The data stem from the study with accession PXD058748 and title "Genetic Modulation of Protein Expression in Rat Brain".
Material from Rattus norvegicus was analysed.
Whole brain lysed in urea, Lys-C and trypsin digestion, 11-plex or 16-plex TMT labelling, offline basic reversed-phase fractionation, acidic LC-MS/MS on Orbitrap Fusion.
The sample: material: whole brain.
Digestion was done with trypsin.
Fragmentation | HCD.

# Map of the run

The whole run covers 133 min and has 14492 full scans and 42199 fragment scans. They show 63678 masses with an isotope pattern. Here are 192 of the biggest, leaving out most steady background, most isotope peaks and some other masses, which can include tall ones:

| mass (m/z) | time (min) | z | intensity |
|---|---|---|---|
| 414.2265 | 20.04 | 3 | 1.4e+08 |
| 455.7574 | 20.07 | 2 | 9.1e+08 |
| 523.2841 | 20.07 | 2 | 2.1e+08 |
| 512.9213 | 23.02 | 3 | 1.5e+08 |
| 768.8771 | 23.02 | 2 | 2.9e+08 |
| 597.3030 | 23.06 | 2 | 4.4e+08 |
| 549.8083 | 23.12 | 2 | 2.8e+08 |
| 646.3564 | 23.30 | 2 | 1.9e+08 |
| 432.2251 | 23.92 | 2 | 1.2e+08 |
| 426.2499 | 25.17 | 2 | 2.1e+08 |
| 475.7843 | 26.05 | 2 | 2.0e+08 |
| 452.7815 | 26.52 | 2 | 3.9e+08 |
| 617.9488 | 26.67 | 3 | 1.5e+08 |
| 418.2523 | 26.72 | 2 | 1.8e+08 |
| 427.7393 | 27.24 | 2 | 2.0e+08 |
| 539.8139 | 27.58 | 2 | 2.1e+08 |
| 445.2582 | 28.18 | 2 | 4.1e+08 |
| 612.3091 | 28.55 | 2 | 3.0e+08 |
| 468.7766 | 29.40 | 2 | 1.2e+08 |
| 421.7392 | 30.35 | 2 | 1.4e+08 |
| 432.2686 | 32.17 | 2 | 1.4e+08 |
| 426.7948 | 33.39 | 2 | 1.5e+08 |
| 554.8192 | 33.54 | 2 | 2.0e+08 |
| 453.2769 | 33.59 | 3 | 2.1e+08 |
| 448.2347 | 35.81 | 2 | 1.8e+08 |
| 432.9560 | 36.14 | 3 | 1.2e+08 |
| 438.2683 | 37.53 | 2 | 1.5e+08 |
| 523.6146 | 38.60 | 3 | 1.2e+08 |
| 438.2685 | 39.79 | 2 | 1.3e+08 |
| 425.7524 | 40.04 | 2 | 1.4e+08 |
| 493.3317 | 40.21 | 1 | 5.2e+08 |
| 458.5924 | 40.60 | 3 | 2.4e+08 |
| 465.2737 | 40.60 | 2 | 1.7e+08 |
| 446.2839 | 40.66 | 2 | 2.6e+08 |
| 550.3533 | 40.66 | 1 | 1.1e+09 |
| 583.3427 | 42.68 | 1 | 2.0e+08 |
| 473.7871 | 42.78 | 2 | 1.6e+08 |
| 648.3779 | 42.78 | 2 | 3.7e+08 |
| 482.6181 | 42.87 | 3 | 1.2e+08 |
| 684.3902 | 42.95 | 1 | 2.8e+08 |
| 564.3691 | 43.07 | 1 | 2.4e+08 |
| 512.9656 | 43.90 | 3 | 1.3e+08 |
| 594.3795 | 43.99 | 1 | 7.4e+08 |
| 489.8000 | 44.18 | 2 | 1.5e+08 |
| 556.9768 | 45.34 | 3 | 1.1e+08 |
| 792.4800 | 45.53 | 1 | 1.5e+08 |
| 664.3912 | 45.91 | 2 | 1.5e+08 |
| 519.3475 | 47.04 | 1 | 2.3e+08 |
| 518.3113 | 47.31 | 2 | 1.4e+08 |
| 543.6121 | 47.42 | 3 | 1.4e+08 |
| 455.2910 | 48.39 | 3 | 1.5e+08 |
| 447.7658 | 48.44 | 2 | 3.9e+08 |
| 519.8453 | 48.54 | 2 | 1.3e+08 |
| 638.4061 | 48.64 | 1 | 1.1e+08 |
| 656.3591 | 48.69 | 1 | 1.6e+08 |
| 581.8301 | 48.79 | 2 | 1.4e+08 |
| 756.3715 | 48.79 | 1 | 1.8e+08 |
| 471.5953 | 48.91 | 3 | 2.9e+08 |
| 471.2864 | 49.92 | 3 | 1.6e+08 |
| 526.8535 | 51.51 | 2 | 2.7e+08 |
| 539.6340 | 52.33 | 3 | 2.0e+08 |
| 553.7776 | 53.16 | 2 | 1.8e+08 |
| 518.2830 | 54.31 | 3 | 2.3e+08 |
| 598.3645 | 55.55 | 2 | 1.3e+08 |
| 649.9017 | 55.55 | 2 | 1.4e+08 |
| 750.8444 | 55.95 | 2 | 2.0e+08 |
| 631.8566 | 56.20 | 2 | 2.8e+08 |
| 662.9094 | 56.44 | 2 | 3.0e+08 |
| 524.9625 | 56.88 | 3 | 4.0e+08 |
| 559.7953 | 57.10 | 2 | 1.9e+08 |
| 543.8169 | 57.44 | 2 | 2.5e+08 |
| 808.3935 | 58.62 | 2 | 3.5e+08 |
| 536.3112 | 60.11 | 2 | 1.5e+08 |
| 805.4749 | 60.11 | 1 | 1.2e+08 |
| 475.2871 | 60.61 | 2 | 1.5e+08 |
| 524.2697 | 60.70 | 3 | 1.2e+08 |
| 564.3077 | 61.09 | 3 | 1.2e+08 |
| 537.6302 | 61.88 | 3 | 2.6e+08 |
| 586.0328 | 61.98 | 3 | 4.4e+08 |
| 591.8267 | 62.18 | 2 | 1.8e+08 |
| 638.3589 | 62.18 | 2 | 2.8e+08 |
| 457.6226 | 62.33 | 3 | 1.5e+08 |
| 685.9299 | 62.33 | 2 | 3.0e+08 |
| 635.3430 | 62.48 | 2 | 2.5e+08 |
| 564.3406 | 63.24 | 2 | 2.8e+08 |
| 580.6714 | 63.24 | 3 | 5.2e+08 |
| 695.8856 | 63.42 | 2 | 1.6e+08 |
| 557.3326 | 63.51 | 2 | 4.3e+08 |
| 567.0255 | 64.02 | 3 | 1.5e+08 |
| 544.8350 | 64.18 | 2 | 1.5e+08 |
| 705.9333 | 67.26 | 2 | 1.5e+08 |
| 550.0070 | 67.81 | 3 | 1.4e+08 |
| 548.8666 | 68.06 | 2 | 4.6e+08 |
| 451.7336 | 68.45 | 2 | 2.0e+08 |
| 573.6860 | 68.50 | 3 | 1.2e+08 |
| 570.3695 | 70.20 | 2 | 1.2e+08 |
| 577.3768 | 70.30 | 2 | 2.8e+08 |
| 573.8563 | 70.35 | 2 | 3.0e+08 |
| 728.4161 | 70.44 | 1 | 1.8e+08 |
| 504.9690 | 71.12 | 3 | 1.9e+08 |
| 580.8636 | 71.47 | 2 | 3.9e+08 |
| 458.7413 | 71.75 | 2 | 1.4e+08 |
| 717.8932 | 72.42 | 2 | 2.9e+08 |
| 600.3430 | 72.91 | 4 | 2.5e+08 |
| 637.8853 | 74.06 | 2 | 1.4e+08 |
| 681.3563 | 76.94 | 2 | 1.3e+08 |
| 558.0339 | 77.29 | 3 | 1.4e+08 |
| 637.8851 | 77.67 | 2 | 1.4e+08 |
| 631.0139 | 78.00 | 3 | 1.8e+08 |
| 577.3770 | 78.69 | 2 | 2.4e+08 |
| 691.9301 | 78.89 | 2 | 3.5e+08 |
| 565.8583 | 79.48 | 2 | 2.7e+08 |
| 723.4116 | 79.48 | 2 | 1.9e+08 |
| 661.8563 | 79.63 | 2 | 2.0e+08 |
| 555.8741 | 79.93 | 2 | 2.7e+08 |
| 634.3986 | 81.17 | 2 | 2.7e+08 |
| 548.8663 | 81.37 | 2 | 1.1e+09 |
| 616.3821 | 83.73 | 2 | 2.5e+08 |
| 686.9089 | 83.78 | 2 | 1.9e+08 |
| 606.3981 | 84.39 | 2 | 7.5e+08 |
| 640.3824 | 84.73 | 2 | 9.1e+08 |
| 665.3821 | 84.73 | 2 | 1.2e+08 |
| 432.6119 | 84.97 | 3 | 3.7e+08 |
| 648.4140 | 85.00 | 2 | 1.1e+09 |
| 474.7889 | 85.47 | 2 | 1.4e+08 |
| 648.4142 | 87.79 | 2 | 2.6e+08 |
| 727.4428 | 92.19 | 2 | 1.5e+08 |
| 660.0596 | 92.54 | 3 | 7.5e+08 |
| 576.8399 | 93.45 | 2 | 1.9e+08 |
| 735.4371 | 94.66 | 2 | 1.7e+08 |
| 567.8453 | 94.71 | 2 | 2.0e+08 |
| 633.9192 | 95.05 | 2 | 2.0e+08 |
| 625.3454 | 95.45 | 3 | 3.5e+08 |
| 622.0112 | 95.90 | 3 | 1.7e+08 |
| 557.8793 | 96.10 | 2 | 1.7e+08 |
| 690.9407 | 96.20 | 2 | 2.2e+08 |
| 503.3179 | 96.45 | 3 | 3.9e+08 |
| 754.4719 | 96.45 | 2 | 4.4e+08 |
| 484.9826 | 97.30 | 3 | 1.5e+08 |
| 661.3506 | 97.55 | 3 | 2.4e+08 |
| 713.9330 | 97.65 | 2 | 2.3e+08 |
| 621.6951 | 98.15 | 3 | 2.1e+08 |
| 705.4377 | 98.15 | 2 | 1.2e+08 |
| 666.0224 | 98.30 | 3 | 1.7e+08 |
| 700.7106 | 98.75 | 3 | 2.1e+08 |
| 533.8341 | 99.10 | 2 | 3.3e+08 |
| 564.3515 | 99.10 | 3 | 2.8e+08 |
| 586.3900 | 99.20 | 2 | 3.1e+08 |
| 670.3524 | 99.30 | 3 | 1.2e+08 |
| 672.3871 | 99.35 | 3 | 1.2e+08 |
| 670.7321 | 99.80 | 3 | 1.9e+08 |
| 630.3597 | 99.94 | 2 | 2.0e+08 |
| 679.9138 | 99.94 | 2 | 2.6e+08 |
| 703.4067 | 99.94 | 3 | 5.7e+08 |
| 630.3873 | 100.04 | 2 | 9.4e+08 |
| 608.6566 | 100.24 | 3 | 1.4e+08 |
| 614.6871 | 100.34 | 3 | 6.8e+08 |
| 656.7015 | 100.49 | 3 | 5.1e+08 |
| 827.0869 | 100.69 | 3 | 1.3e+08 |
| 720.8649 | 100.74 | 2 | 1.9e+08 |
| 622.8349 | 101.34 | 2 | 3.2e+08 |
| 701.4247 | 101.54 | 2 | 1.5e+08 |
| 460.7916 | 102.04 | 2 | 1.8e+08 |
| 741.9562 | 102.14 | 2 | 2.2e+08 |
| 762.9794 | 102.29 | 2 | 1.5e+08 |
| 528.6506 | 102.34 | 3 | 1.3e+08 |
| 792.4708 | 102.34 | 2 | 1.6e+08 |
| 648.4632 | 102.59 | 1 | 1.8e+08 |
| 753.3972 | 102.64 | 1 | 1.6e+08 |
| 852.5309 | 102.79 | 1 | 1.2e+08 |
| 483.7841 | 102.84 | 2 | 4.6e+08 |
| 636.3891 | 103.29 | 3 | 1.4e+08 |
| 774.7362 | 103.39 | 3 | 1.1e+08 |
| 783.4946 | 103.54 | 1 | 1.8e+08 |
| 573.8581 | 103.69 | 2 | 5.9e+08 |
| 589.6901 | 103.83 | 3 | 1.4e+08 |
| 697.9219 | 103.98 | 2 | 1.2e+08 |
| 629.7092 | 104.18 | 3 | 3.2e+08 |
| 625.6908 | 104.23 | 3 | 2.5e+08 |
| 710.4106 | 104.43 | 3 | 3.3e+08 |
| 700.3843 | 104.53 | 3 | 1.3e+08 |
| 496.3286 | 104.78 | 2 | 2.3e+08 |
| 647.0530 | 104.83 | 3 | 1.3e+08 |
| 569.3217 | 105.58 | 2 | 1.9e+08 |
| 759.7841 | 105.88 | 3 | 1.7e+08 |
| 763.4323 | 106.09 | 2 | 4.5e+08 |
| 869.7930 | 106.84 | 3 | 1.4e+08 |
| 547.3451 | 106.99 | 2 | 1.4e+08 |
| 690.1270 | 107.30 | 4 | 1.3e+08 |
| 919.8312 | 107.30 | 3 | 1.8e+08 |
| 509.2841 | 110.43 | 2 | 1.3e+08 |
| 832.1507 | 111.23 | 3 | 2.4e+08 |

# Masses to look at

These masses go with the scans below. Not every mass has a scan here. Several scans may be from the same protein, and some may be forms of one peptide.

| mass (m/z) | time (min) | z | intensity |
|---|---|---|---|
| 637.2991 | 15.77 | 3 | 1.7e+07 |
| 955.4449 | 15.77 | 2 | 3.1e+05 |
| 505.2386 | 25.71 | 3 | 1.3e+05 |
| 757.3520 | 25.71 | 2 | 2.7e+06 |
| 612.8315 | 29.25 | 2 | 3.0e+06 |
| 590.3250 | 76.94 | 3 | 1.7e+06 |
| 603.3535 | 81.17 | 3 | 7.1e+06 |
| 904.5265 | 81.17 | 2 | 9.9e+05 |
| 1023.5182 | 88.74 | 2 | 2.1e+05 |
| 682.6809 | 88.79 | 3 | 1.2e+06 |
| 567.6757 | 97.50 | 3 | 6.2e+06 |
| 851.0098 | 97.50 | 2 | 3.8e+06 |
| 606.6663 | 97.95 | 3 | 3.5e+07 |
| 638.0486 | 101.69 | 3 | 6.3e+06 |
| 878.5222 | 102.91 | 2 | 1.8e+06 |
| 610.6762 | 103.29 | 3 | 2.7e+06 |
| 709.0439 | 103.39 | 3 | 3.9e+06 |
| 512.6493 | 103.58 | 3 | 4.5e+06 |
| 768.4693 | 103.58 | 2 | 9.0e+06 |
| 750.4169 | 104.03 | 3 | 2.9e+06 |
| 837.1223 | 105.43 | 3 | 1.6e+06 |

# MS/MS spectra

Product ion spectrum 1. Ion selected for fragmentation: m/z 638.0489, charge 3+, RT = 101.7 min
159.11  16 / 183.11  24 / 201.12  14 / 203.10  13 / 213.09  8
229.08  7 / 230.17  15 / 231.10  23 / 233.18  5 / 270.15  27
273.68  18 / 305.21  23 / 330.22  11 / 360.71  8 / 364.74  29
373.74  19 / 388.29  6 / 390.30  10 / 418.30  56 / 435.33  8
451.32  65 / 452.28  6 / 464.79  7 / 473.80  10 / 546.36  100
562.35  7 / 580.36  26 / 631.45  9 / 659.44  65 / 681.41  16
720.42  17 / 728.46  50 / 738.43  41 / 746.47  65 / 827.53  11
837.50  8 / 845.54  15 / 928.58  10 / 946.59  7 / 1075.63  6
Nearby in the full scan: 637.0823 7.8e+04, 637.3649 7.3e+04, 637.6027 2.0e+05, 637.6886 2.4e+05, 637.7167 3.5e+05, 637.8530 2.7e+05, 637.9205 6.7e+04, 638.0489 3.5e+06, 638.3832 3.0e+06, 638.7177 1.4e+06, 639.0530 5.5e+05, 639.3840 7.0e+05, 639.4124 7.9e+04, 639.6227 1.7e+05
Peak assignments:
y1 451.32
y2 580.36
y3 681.41
y4 738.43
y5 837.50
b1 418.30
b2 546.36
b3 659.44
b4 746.47
b5 845.54
b6 946.59
b7 1075.63
y2-18 562.35
y4-18 720.42
y4-18^2+ 360.71
b4-18 728.46
b5-18 827.53
b6-18 928.58
a1 390.30
a3 631.45
int(LS-18) 183.11
int(LS) 201.12
int(TE-28) 203.10
int(TE-18) 213.09
int(TE) 231.10
cleaved tag 305.21
What it could be:
* [+304.2071]-LQLSVTEVGTEK[+304.2071] (confidence 99%)
Source protein: Afadin (Afdn, O35889)

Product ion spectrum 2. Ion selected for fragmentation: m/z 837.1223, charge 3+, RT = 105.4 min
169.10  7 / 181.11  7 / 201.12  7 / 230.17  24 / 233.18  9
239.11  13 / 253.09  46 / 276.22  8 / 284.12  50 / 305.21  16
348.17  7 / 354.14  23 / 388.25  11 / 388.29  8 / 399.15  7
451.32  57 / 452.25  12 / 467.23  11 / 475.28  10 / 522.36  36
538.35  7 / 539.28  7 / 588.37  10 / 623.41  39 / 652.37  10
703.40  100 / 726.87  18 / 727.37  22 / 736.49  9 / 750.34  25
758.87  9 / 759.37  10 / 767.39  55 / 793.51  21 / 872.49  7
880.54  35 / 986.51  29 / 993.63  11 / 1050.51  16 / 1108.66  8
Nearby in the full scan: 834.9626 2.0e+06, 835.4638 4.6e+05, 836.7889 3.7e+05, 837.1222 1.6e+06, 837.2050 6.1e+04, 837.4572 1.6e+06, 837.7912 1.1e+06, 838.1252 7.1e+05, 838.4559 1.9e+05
Peak assignments:
y1 451.32
y2 522.36
y3 623.41
y4 736.49
y5 793.51
y6 880.54
y7 993.63
y8 1108.66
b1 452.25
b2 539.28
b3 652.37
b4 767.39
b7 1050.51
b11^2+ 758.87
y5-18^2+ 388.25
b2-64 475.28
b3-64 588.37
b4-64 703.40
b7-64 986.51
int(PA) 169.10
int(SL) 201.12
int(TH) 239.11
int(HD) 253.09
int(DPA) 284.12
int(THD) 354.14
int(DPAD) 399.15
int(DLTH) 467.23
cleaved tag 305.21
b11^2+ isotope 759.37
What it could be:
* [+304.2071]-M[+15.9949]SLDPADLTHDISGLTAK[+304.2071] (confidence 99%)
Source protein: Neudesin (Nenf, Q6IUR5)

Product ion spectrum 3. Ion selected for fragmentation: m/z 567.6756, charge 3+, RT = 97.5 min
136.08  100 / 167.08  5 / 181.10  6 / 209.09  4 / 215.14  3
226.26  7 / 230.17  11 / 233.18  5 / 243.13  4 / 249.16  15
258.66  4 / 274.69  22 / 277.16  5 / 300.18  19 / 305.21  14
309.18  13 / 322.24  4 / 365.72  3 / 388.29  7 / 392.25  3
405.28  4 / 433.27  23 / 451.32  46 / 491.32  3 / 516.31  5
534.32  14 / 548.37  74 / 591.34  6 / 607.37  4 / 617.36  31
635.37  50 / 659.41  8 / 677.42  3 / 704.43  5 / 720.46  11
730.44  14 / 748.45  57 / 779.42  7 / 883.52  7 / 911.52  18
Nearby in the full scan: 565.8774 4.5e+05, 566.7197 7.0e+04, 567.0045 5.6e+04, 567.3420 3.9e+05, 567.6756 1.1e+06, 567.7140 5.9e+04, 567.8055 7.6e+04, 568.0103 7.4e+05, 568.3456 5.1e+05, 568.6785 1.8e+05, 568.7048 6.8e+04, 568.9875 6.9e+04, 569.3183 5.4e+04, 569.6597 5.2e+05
Peak assignments:
y1 451.32
y2 548.37
y2^2+ 274.69
y3 677.42
b1 433.27
b2 534.32
b3 635.37
b4 748.45
b5 911.52
y3-18 659.41
b2-18 516.31
b3-18 617.36
b4-18 730.44
a1 405.28
a3 607.37
a4 720.46
a5 883.52
int(TL) 215.14
int(LE) 243.13
int(LY-28) 249.16
int(LY) 277.16
imm. Y 136.08
cleaved tag 305.21
What it could be:
* [+304.2071]-QTTLYLEPK[+304.2071] (confidence 99%)
Source protein: Protein piccolo (Pclo, Q9JKS6)

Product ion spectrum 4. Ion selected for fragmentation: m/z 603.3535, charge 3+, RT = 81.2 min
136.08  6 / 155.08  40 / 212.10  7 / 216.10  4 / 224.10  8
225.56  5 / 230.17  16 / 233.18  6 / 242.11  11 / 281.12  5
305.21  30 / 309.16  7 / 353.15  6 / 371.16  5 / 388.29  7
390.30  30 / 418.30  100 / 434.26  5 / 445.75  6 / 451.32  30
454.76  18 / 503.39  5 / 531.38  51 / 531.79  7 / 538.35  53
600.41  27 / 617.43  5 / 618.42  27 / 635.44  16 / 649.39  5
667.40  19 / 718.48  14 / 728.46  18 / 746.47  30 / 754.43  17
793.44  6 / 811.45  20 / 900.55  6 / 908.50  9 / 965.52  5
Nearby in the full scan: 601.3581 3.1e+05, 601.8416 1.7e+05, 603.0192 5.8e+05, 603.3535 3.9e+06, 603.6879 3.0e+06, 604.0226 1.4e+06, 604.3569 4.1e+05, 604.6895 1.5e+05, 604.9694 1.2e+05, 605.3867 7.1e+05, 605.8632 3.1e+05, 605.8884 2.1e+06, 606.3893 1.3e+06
Peak assignments:
y1 451.32
y2 538.35
y3 667.40
y4 754.43
y5 811.45
y6 908.50
y6^2+ 454.76
y7 965.52
y8^2+ 531.79
b1 418.30
b2 531.38
b3 618.42
b4 746.47
b6 900.55
y3-18 649.39
y5-18 793.44
y6-18^2+ 445.75
b3-18 600.41
b4-18 728.46
a1 390.30
a2 503.39
a4 718.48
int(PG) 155.08
int(GPG) 212.10
int(SQ) 216.10
int(PGS-18) 224.10
int(PGS) 242.11
int(PGPG) 309.16
int(PGSE) 371.16
cleaved tag 305.21
What it could be:
* [+304.2071]-IISQPGPGSESK[+304.2071] (confidence 99%)
Source protein: Protein piccolo (Pclo, Q9JKS6)

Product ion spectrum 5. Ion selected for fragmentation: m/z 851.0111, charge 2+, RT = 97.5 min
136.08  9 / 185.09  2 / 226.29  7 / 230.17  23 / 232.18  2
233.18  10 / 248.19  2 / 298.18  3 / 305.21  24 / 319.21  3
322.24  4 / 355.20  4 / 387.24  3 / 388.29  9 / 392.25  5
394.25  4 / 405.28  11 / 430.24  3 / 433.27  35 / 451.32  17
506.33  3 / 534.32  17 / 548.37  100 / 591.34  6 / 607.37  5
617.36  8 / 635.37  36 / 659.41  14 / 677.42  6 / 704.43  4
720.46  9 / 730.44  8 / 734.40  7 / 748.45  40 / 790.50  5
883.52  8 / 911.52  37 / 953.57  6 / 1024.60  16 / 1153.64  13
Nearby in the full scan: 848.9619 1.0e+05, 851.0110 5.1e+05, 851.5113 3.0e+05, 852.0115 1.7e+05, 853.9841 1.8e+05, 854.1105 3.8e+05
The same neutral mass as scan 3, at another charge and at about the same time. The peaks in common include that scan's b1, b2, b3, b4, b5, y1, y2 and y3.
Peak assignments:
y1 451.32
y2 548.37
y3 677.42
y4 790.50
y5 953.57
b1 433.27
b2 534.32
b3 635.37
b4 748.45
b5 911.52
b6 1024.60
b7 1153.64
y3-18 659.41
y4-17^2+ 387.24
b3-18 617.36
b4-18 730.44
a1 405.28
a2 506.33
a3 607.37
a4 720.46
a5 883.52
imm. Y 136.08
cleaved tag 305.21
What it could be:
* [+304.2071]-QTTLYLEPK[+304.2071] (confidence 99%)
Source protein: Protein piccolo (Pclo, Q9JKS6)

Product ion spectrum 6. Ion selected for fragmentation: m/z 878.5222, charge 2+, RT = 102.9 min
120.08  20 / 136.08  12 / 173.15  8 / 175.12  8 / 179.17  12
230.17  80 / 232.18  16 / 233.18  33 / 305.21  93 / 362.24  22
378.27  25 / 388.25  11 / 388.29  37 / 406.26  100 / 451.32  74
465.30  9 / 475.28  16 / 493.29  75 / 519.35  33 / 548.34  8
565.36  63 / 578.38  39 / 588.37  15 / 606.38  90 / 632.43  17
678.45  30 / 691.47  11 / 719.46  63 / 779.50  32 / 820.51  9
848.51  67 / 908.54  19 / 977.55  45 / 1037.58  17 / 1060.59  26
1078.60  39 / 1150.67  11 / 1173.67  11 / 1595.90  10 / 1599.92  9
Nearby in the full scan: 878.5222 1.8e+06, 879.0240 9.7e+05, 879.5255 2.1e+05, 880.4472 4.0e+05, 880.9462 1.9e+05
Peak assignments:
y1 451.32
y2 565.36
y3 678.45
y5 908.54
b5 848.51
b7 1078.60
y2-17 548.34
b7-18 1060.59
b8-18 1173.67
a3 606.38
a5 820.51
cleaved tag 305.21
What it could be:
* [+304.2071]-ISELTTEINK[+304.2071] (confidence 65%)
* [+304.2071]-ISELTETINK[+304.2071] (confidence 25%)
Source protein: Intraflagellar transport 74 homolog (Chlamydomonas) (Ift74, F7FIM8), if the peptide is right

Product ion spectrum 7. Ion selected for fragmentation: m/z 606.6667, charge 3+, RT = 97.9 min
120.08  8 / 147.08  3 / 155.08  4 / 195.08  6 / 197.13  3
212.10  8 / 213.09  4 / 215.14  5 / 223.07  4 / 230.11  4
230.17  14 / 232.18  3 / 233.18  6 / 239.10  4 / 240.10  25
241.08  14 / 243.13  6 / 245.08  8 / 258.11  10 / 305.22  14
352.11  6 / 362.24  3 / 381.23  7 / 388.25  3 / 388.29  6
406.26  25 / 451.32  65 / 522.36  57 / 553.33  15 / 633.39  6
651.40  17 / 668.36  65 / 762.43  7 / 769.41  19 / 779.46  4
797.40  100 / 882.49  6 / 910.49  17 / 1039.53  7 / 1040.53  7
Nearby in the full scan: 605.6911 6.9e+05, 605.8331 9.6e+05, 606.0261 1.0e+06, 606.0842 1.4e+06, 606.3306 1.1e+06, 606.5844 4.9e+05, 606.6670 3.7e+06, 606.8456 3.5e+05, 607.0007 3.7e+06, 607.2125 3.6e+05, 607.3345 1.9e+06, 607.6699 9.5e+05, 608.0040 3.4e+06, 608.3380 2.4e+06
Peak assignments:
y1 451.32
y2 522.36
y3 651.40
y4 779.46
b1 406.26
b2 553.33
b3 668.36
b4 797.40
b5 910.49
b6 1039.53
y3-18 633.39
y4-17 762.43
y4-18^2+ 381.23
a4 769.41
a5 882.49
int(EL-28) 215.14
int(EQ-28) 230.11
int(EQ-18) 240.10
int(EL) 243.13
int(DE) 245.08
int(EQ) 258.11
imm. F 120.08
cleaved tag 305.22
b6 isotope 1040.53
What it could be:
* [+304.2071]-TFDELEQEAK[+304.2071] (confidence 99%)
Source protein: Ankyrin 2 (Ank2, A0A0G2KAS9)

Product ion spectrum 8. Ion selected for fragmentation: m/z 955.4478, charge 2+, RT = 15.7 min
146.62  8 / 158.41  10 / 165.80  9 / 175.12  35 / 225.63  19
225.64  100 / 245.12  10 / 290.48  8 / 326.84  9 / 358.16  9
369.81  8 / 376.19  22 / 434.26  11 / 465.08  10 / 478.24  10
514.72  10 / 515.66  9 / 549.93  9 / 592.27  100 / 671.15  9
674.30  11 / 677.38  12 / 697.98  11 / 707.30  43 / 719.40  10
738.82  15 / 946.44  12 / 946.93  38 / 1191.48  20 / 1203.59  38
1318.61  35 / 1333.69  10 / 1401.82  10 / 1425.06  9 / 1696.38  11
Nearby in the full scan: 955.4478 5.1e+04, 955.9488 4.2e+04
Peak assignments:
y1 175.12
y3 376.19
y5 592.27
y6 707.30
y11 1191.48
y12^2+ 674.30
y13^2+ 738.82
b1 434.26
b3 719.40
b8 1203.59
b9 1318.61
y2-17 245.12
precursor-18^2+ 946.44
precursor-17^2+ 946.93
What it could be:
* [+304.2071]-EERPSQGDDSENSR (confidence 99%)
Source protein: Afadin (Afdn, O35889)

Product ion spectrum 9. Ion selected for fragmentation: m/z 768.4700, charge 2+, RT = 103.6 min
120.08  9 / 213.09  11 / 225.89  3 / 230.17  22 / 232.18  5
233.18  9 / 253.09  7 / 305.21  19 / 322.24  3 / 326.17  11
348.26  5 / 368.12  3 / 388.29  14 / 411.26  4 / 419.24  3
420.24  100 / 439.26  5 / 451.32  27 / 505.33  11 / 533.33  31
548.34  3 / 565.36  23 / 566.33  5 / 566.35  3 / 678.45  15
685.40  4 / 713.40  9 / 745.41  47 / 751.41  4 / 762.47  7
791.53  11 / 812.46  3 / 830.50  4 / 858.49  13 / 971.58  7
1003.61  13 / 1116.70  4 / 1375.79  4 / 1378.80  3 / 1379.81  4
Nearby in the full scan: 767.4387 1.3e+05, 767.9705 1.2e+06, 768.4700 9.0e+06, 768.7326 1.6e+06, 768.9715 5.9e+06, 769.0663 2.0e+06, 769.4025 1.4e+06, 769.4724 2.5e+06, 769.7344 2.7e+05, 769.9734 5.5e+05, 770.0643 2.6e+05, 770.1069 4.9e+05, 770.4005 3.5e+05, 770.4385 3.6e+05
Peak assignments:
y1 451.32
y2 565.36
y3 678.45
y4 791.53
y6 1003.61
y7 1116.70
b1 420.24
b2 533.33
b4 745.41
b5 858.49
b6 971.58
y2-17 548.34
a2 505.33
a5 830.50
int(PD) 213.09
int(LPD) 326.17
int(LPDI) 439.26
cleaved tag 305.21
What it could be:
* [+304.2071]-DLPDILNK[+304.2071] (confidence 99%)
Source protein: Ral GTPase-activating protein subunit alpha-1 (Ralgapa1, O55007)

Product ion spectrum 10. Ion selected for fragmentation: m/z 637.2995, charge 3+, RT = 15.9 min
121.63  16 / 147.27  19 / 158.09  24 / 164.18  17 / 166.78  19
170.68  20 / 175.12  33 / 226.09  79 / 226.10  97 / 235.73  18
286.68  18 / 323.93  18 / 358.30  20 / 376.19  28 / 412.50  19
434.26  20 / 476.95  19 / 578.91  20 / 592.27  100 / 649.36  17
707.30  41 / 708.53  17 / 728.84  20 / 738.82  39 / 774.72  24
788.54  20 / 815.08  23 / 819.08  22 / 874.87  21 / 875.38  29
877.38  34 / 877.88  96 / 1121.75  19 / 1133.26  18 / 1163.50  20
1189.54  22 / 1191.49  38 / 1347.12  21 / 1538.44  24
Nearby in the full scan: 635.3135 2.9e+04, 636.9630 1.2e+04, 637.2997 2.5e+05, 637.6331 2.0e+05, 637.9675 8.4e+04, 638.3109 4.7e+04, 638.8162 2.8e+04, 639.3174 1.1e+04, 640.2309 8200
Same neutral mass as scan 8, at another charge and at about the same time. Shared peaks include that scan's b1, y1, y3, y5, y6, y11 and y13^2+.
Peak assignments:
y1 175.12
y3 376.19
y5 592.27
y6 707.30
y11 1191.49
y13^2+ 738.82
b1 434.26
y1-17 158.09
What it could be:
* [+304.2071]-EERPSQGDDSENSR (confidence 90%)
Source protein: Afadin (Afdn, O35889)

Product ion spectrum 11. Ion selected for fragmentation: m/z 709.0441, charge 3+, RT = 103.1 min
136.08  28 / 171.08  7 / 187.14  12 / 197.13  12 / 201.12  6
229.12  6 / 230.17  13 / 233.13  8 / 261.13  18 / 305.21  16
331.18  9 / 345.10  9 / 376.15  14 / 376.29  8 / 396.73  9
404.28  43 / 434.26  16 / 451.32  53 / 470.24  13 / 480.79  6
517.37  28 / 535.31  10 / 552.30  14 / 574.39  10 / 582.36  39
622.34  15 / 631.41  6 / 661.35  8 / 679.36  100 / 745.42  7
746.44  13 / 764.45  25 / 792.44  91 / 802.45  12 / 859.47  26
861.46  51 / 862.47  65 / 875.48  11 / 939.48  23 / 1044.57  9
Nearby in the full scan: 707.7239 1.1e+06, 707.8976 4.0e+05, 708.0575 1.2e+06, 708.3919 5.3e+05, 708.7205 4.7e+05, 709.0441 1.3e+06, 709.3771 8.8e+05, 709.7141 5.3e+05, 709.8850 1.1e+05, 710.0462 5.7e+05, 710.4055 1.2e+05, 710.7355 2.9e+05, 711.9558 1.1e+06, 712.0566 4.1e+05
Peak assignments:
y1 451.32
y2 582.36
y3 745.42
y4 802.45
y5 859.47
b1 434.26
b2 535.31
b3 622.34
b4 679.36
b5 792.44
b6 939.48
b4-18 661.35
b6-64 875.48
a5 764.45
int(LD-28) 201.12
int(LD) 229.12
int(LM[+15.9949]-28) 233.13
int(LM[+15.9949]) 261.13
int(M[+15.9949]LD) 376.15
imm. Y 136.08
cleaved tag 305.21
What it could be:
* [+304.2071]-ETSGLM[+15.9949]LDVGGYMK[+304.2071] (confidence 99%)
Source protein: Phospholysine phosphohistidine inorganic pyrophosphate phosphatase (Lhpp, Q5I0D5)

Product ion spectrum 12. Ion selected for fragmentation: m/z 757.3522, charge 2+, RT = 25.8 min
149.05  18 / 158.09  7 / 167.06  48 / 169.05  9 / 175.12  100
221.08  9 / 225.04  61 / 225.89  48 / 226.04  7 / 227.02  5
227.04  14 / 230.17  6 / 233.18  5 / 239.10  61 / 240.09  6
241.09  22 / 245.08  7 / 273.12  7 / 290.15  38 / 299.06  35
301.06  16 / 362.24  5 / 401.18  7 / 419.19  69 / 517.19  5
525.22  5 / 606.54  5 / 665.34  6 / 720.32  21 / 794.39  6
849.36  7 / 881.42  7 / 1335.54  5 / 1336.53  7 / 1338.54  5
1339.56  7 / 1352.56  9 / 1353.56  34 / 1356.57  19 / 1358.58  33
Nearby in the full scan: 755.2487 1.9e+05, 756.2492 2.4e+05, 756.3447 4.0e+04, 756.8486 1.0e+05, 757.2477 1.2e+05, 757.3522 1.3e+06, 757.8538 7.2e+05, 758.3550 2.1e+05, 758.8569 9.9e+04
Peak assignments:
y1 175.12
y2 290.15
y3 419.19
y6 720.32
y7 849.36
b1 362.24
b4 665.34
b5 794.39
b6 881.42
y1-17 158.09
y2-17 273.12
y3-18 401.18
y4-17 517.19
What it could be:
* [+304.2071]-GSSEESVDEDR (confidence 99%)
Source protein: Ankyrin 2 (Ank2, A0A0G2KAS9)

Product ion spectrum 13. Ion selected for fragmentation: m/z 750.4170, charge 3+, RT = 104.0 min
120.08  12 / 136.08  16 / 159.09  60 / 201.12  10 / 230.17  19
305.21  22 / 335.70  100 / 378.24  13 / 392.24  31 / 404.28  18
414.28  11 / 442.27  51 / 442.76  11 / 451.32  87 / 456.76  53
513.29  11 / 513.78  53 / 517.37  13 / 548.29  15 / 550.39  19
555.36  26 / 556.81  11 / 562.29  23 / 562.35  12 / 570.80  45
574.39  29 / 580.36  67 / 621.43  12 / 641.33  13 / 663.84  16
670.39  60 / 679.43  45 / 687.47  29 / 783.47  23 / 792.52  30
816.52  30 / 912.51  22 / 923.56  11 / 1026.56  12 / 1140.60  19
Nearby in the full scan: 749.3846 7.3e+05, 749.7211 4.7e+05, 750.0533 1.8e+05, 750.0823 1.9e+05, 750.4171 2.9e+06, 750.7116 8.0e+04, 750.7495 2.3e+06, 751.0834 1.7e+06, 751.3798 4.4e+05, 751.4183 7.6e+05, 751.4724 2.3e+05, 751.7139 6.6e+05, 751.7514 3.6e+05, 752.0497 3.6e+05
Peak assignments:
y1 451.32
y2 580.36
y3 679.43
y4 792.52
y5 923.56
b1 442.27
b2 555.36
b3 670.39
b3^2+ 335.70
b4 783.47
b4^2+ 392.24
b5 912.51
b5^2+ 456.76
b6 1026.56
b6^2+ 513.78
b7 1140.60
b7^2+ 570.80
b8^2+ 663.84
y2-18 562.35
b7-17^2+ 562.29
a1 414.28
imm. W 159.09
cleaved tag 305.21
What it could be:
* [+304.2071]-HLDLENNWMLVEK[+304.2071] (confidence 99%)
Source protein: Adenosine kinase (Adk, Q64640)

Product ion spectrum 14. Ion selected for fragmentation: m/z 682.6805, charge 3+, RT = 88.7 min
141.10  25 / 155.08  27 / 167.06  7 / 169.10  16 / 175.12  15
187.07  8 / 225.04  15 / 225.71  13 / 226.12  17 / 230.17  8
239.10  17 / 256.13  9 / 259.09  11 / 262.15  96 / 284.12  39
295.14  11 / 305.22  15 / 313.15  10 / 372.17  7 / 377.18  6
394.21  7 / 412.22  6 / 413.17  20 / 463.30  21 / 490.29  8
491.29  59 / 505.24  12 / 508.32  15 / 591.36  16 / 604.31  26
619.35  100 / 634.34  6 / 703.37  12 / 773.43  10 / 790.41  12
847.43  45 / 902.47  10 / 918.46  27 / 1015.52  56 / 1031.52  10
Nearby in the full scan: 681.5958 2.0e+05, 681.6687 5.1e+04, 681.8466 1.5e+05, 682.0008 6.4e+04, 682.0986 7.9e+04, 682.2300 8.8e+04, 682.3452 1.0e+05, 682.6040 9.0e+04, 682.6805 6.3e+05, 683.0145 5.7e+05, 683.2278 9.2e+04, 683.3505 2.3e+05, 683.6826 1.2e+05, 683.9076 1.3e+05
Peak assignments:
y1 175.12
y2 262.15
y3 377.18
y4 505.24
y5 604.31
y6 703.37
y7 790.41
y8 847.43
y9 918.46
y10 1015.52
b1 491.29
b2 619.35
b4 773.43
b5 902.47
b6 1031.52
a1 463.30
a2 591.36
int(PA-28) 141.10
int(PG) 155.08
int(PA) 169.10
int(GE) 187.07
int(QP) 226.12
int(EE) 259.09
int(PGE) 284.12
int(PAGS) 313.15
int(PAGSV) 412.22
int(PGEE) 413.17
cleaved tag 305.22
What it could be:
* [+304.2071]-WQPGEEPAGSVVQDSR (confidence 99%)
Source protein: Ubiquitin carboxyl-terminal hydrolase (Uchl5, A0ABK0LGX9)

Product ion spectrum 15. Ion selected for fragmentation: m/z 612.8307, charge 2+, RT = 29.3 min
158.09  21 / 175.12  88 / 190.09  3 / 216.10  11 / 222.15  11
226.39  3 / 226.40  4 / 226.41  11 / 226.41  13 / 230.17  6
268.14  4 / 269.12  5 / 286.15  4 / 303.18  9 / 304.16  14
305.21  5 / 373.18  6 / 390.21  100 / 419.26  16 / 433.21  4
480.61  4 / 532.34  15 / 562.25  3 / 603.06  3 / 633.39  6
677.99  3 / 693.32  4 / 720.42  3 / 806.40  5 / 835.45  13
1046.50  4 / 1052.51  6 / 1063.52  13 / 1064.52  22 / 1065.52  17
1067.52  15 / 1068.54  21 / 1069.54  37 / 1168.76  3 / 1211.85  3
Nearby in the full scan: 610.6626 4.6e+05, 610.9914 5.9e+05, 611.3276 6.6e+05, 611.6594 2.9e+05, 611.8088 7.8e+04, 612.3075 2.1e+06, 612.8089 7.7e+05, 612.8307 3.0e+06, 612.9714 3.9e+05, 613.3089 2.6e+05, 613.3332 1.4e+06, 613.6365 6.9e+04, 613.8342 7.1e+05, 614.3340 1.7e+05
Peak assignments:
y1 175.12
y2 303.18
y3 390.21
y6 693.32
y7 806.40
b1 419.26
b2 532.34
b3 633.39
b4 720.42
b5 835.45
y1-17 158.09
y2-17 286.15
y3-17 373.18
int(SQ) 216.10
cleaved tag 305.21
What it could be:
* [+304.2071]-NLTSDSQR (confidence 99%)
Source protein: Intraflagellar transport 74 homolog (Chlamydomonas) (Ift74, F7FIM8)

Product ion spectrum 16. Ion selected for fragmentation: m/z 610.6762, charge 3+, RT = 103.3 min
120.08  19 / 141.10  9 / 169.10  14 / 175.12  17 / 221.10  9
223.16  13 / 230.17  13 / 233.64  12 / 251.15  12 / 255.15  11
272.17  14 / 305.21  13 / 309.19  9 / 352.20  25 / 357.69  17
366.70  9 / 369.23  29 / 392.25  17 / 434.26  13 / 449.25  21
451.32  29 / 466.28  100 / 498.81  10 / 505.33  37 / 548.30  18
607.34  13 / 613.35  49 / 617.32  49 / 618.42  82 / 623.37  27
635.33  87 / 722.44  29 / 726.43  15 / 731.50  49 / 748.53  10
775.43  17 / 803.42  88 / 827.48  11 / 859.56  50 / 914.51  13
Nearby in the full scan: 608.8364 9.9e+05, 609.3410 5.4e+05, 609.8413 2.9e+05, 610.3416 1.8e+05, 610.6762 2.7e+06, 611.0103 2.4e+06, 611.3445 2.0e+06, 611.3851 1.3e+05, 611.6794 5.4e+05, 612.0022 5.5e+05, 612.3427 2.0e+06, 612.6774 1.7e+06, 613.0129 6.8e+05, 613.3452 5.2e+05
Peak assignments:
y1 175.12
y2 272.17
y3 369.23
y4 466.28
y4^2+ 233.64
y5 613.35
y6 726.43
y7 827.48
y8 914.51
b1 434.26
b3 548.30
b4 635.33
b6 803.42
y2-17 255.15
y3-17 352.20
y4-17 449.25
b4-18 617.32
a4 607.34
a6 775.43
int(PA-28) 141.10
int(PA) 169.10
imm. F 120.08
cleaved tag 305.21
What it could be:
* [+304.2071]-EGGSPALSTLFPPPR (confidence 99%)
Source protein: Solute carrier family 12 member 9 (Slc12a9, Q66HR0)

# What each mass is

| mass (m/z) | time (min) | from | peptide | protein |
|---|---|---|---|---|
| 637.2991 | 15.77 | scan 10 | [+304.2071]-EERPSQGDDSENSR | Afdn |
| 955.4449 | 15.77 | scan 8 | [+304.2071]-EERPSQGDDSENSR | Afdn |
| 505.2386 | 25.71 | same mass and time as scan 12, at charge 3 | [+304.2071]-GSSEESVDEDR | Ank2 |
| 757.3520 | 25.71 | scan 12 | [+304.2071]-GSSEESVDEDR | Ank2 |
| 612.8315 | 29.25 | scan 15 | [+304.2071]-NLTSDSQR | Ift74 |
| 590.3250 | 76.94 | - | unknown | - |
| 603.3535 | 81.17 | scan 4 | [+304.2071]-IISQPGPGSESK[+304.2071] | Pclo |
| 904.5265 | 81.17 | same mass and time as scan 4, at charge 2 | [+304.2071]-IISQPGPGSESK[+304.2071] | Pclo |
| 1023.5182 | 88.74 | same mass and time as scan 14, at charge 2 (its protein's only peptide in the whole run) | [+304.2071]-WQPGEEPAGSVVQDSR | Uchl5 (rests on one peptide) |
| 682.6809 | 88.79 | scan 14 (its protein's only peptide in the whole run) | [+304.2071]-WQPGEEPAGSVVQDSR | Uchl5 (rests on one peptide) |
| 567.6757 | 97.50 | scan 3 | [+304.2071]-QTTLYLEPK[+304.2071] | Pclo |
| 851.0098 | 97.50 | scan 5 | [+304.2071]-QTTLYLEPK[+304.2071] | Pclo |
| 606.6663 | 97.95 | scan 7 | [+304.2071]-TFDELEQEAK[+304.2071] | Ank2 |
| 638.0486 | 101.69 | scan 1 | [+304.2071]-LQLSVTEVGTEK[+304.2071] | Afdn |
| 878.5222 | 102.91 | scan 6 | [+304.2071]-ISELTTEINK[+304.2071] (uncertain) | Ift74, if the peptide is right |
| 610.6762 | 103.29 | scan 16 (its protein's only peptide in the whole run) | [+304.2071]-EGGSPALSTLFPPPR | Slc12a9 (rests on one peptide) |
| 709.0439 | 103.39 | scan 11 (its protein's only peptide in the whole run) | [+304.2071]-ETSGLM[+15.9949]LDVGGYMK[+304.2071] | Lhpp (rests on one peptide) |
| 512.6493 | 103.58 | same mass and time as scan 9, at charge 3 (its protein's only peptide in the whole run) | [+304.2071]-DLPDILNK[+304.2071] | Ralgapa1 (rests on one peptide) |
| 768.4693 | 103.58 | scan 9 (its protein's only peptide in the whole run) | [+304.2071]-DLPDILNK[+304.2071] | Ralgapa1 (rests on one peptide) |
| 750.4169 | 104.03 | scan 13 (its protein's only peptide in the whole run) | [+304.2071]-HLDLENNWMLVEK[+304.2071] | Adk (rests on one peptide) |
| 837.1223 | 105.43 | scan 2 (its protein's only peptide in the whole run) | [+304.2071]-M[+15.9949]SLDPADLTHDISGLTAK[+304.2071] | Nenf (rests on one peptide) |

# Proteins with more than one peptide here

- Scans 1, 8 and 10: 2 peptides of Afadin (Afdn, O35889). These scans cover residues 184-197 and 421-432 of its 1829 residues.
- Scans 3, 4 and 5: 2 peptides of Protein piccolo (Pclo, Q9JKS6). These scans cover residues 781-792 and 3911-3919 of its 5085 residues.
- Scans 7 and 12: 2 peptides of Ankyrin 2 (Ank2, A0A0G2KAS9). These scans cover residues 1746-1756 and 2609-2618 of its 4013 residues.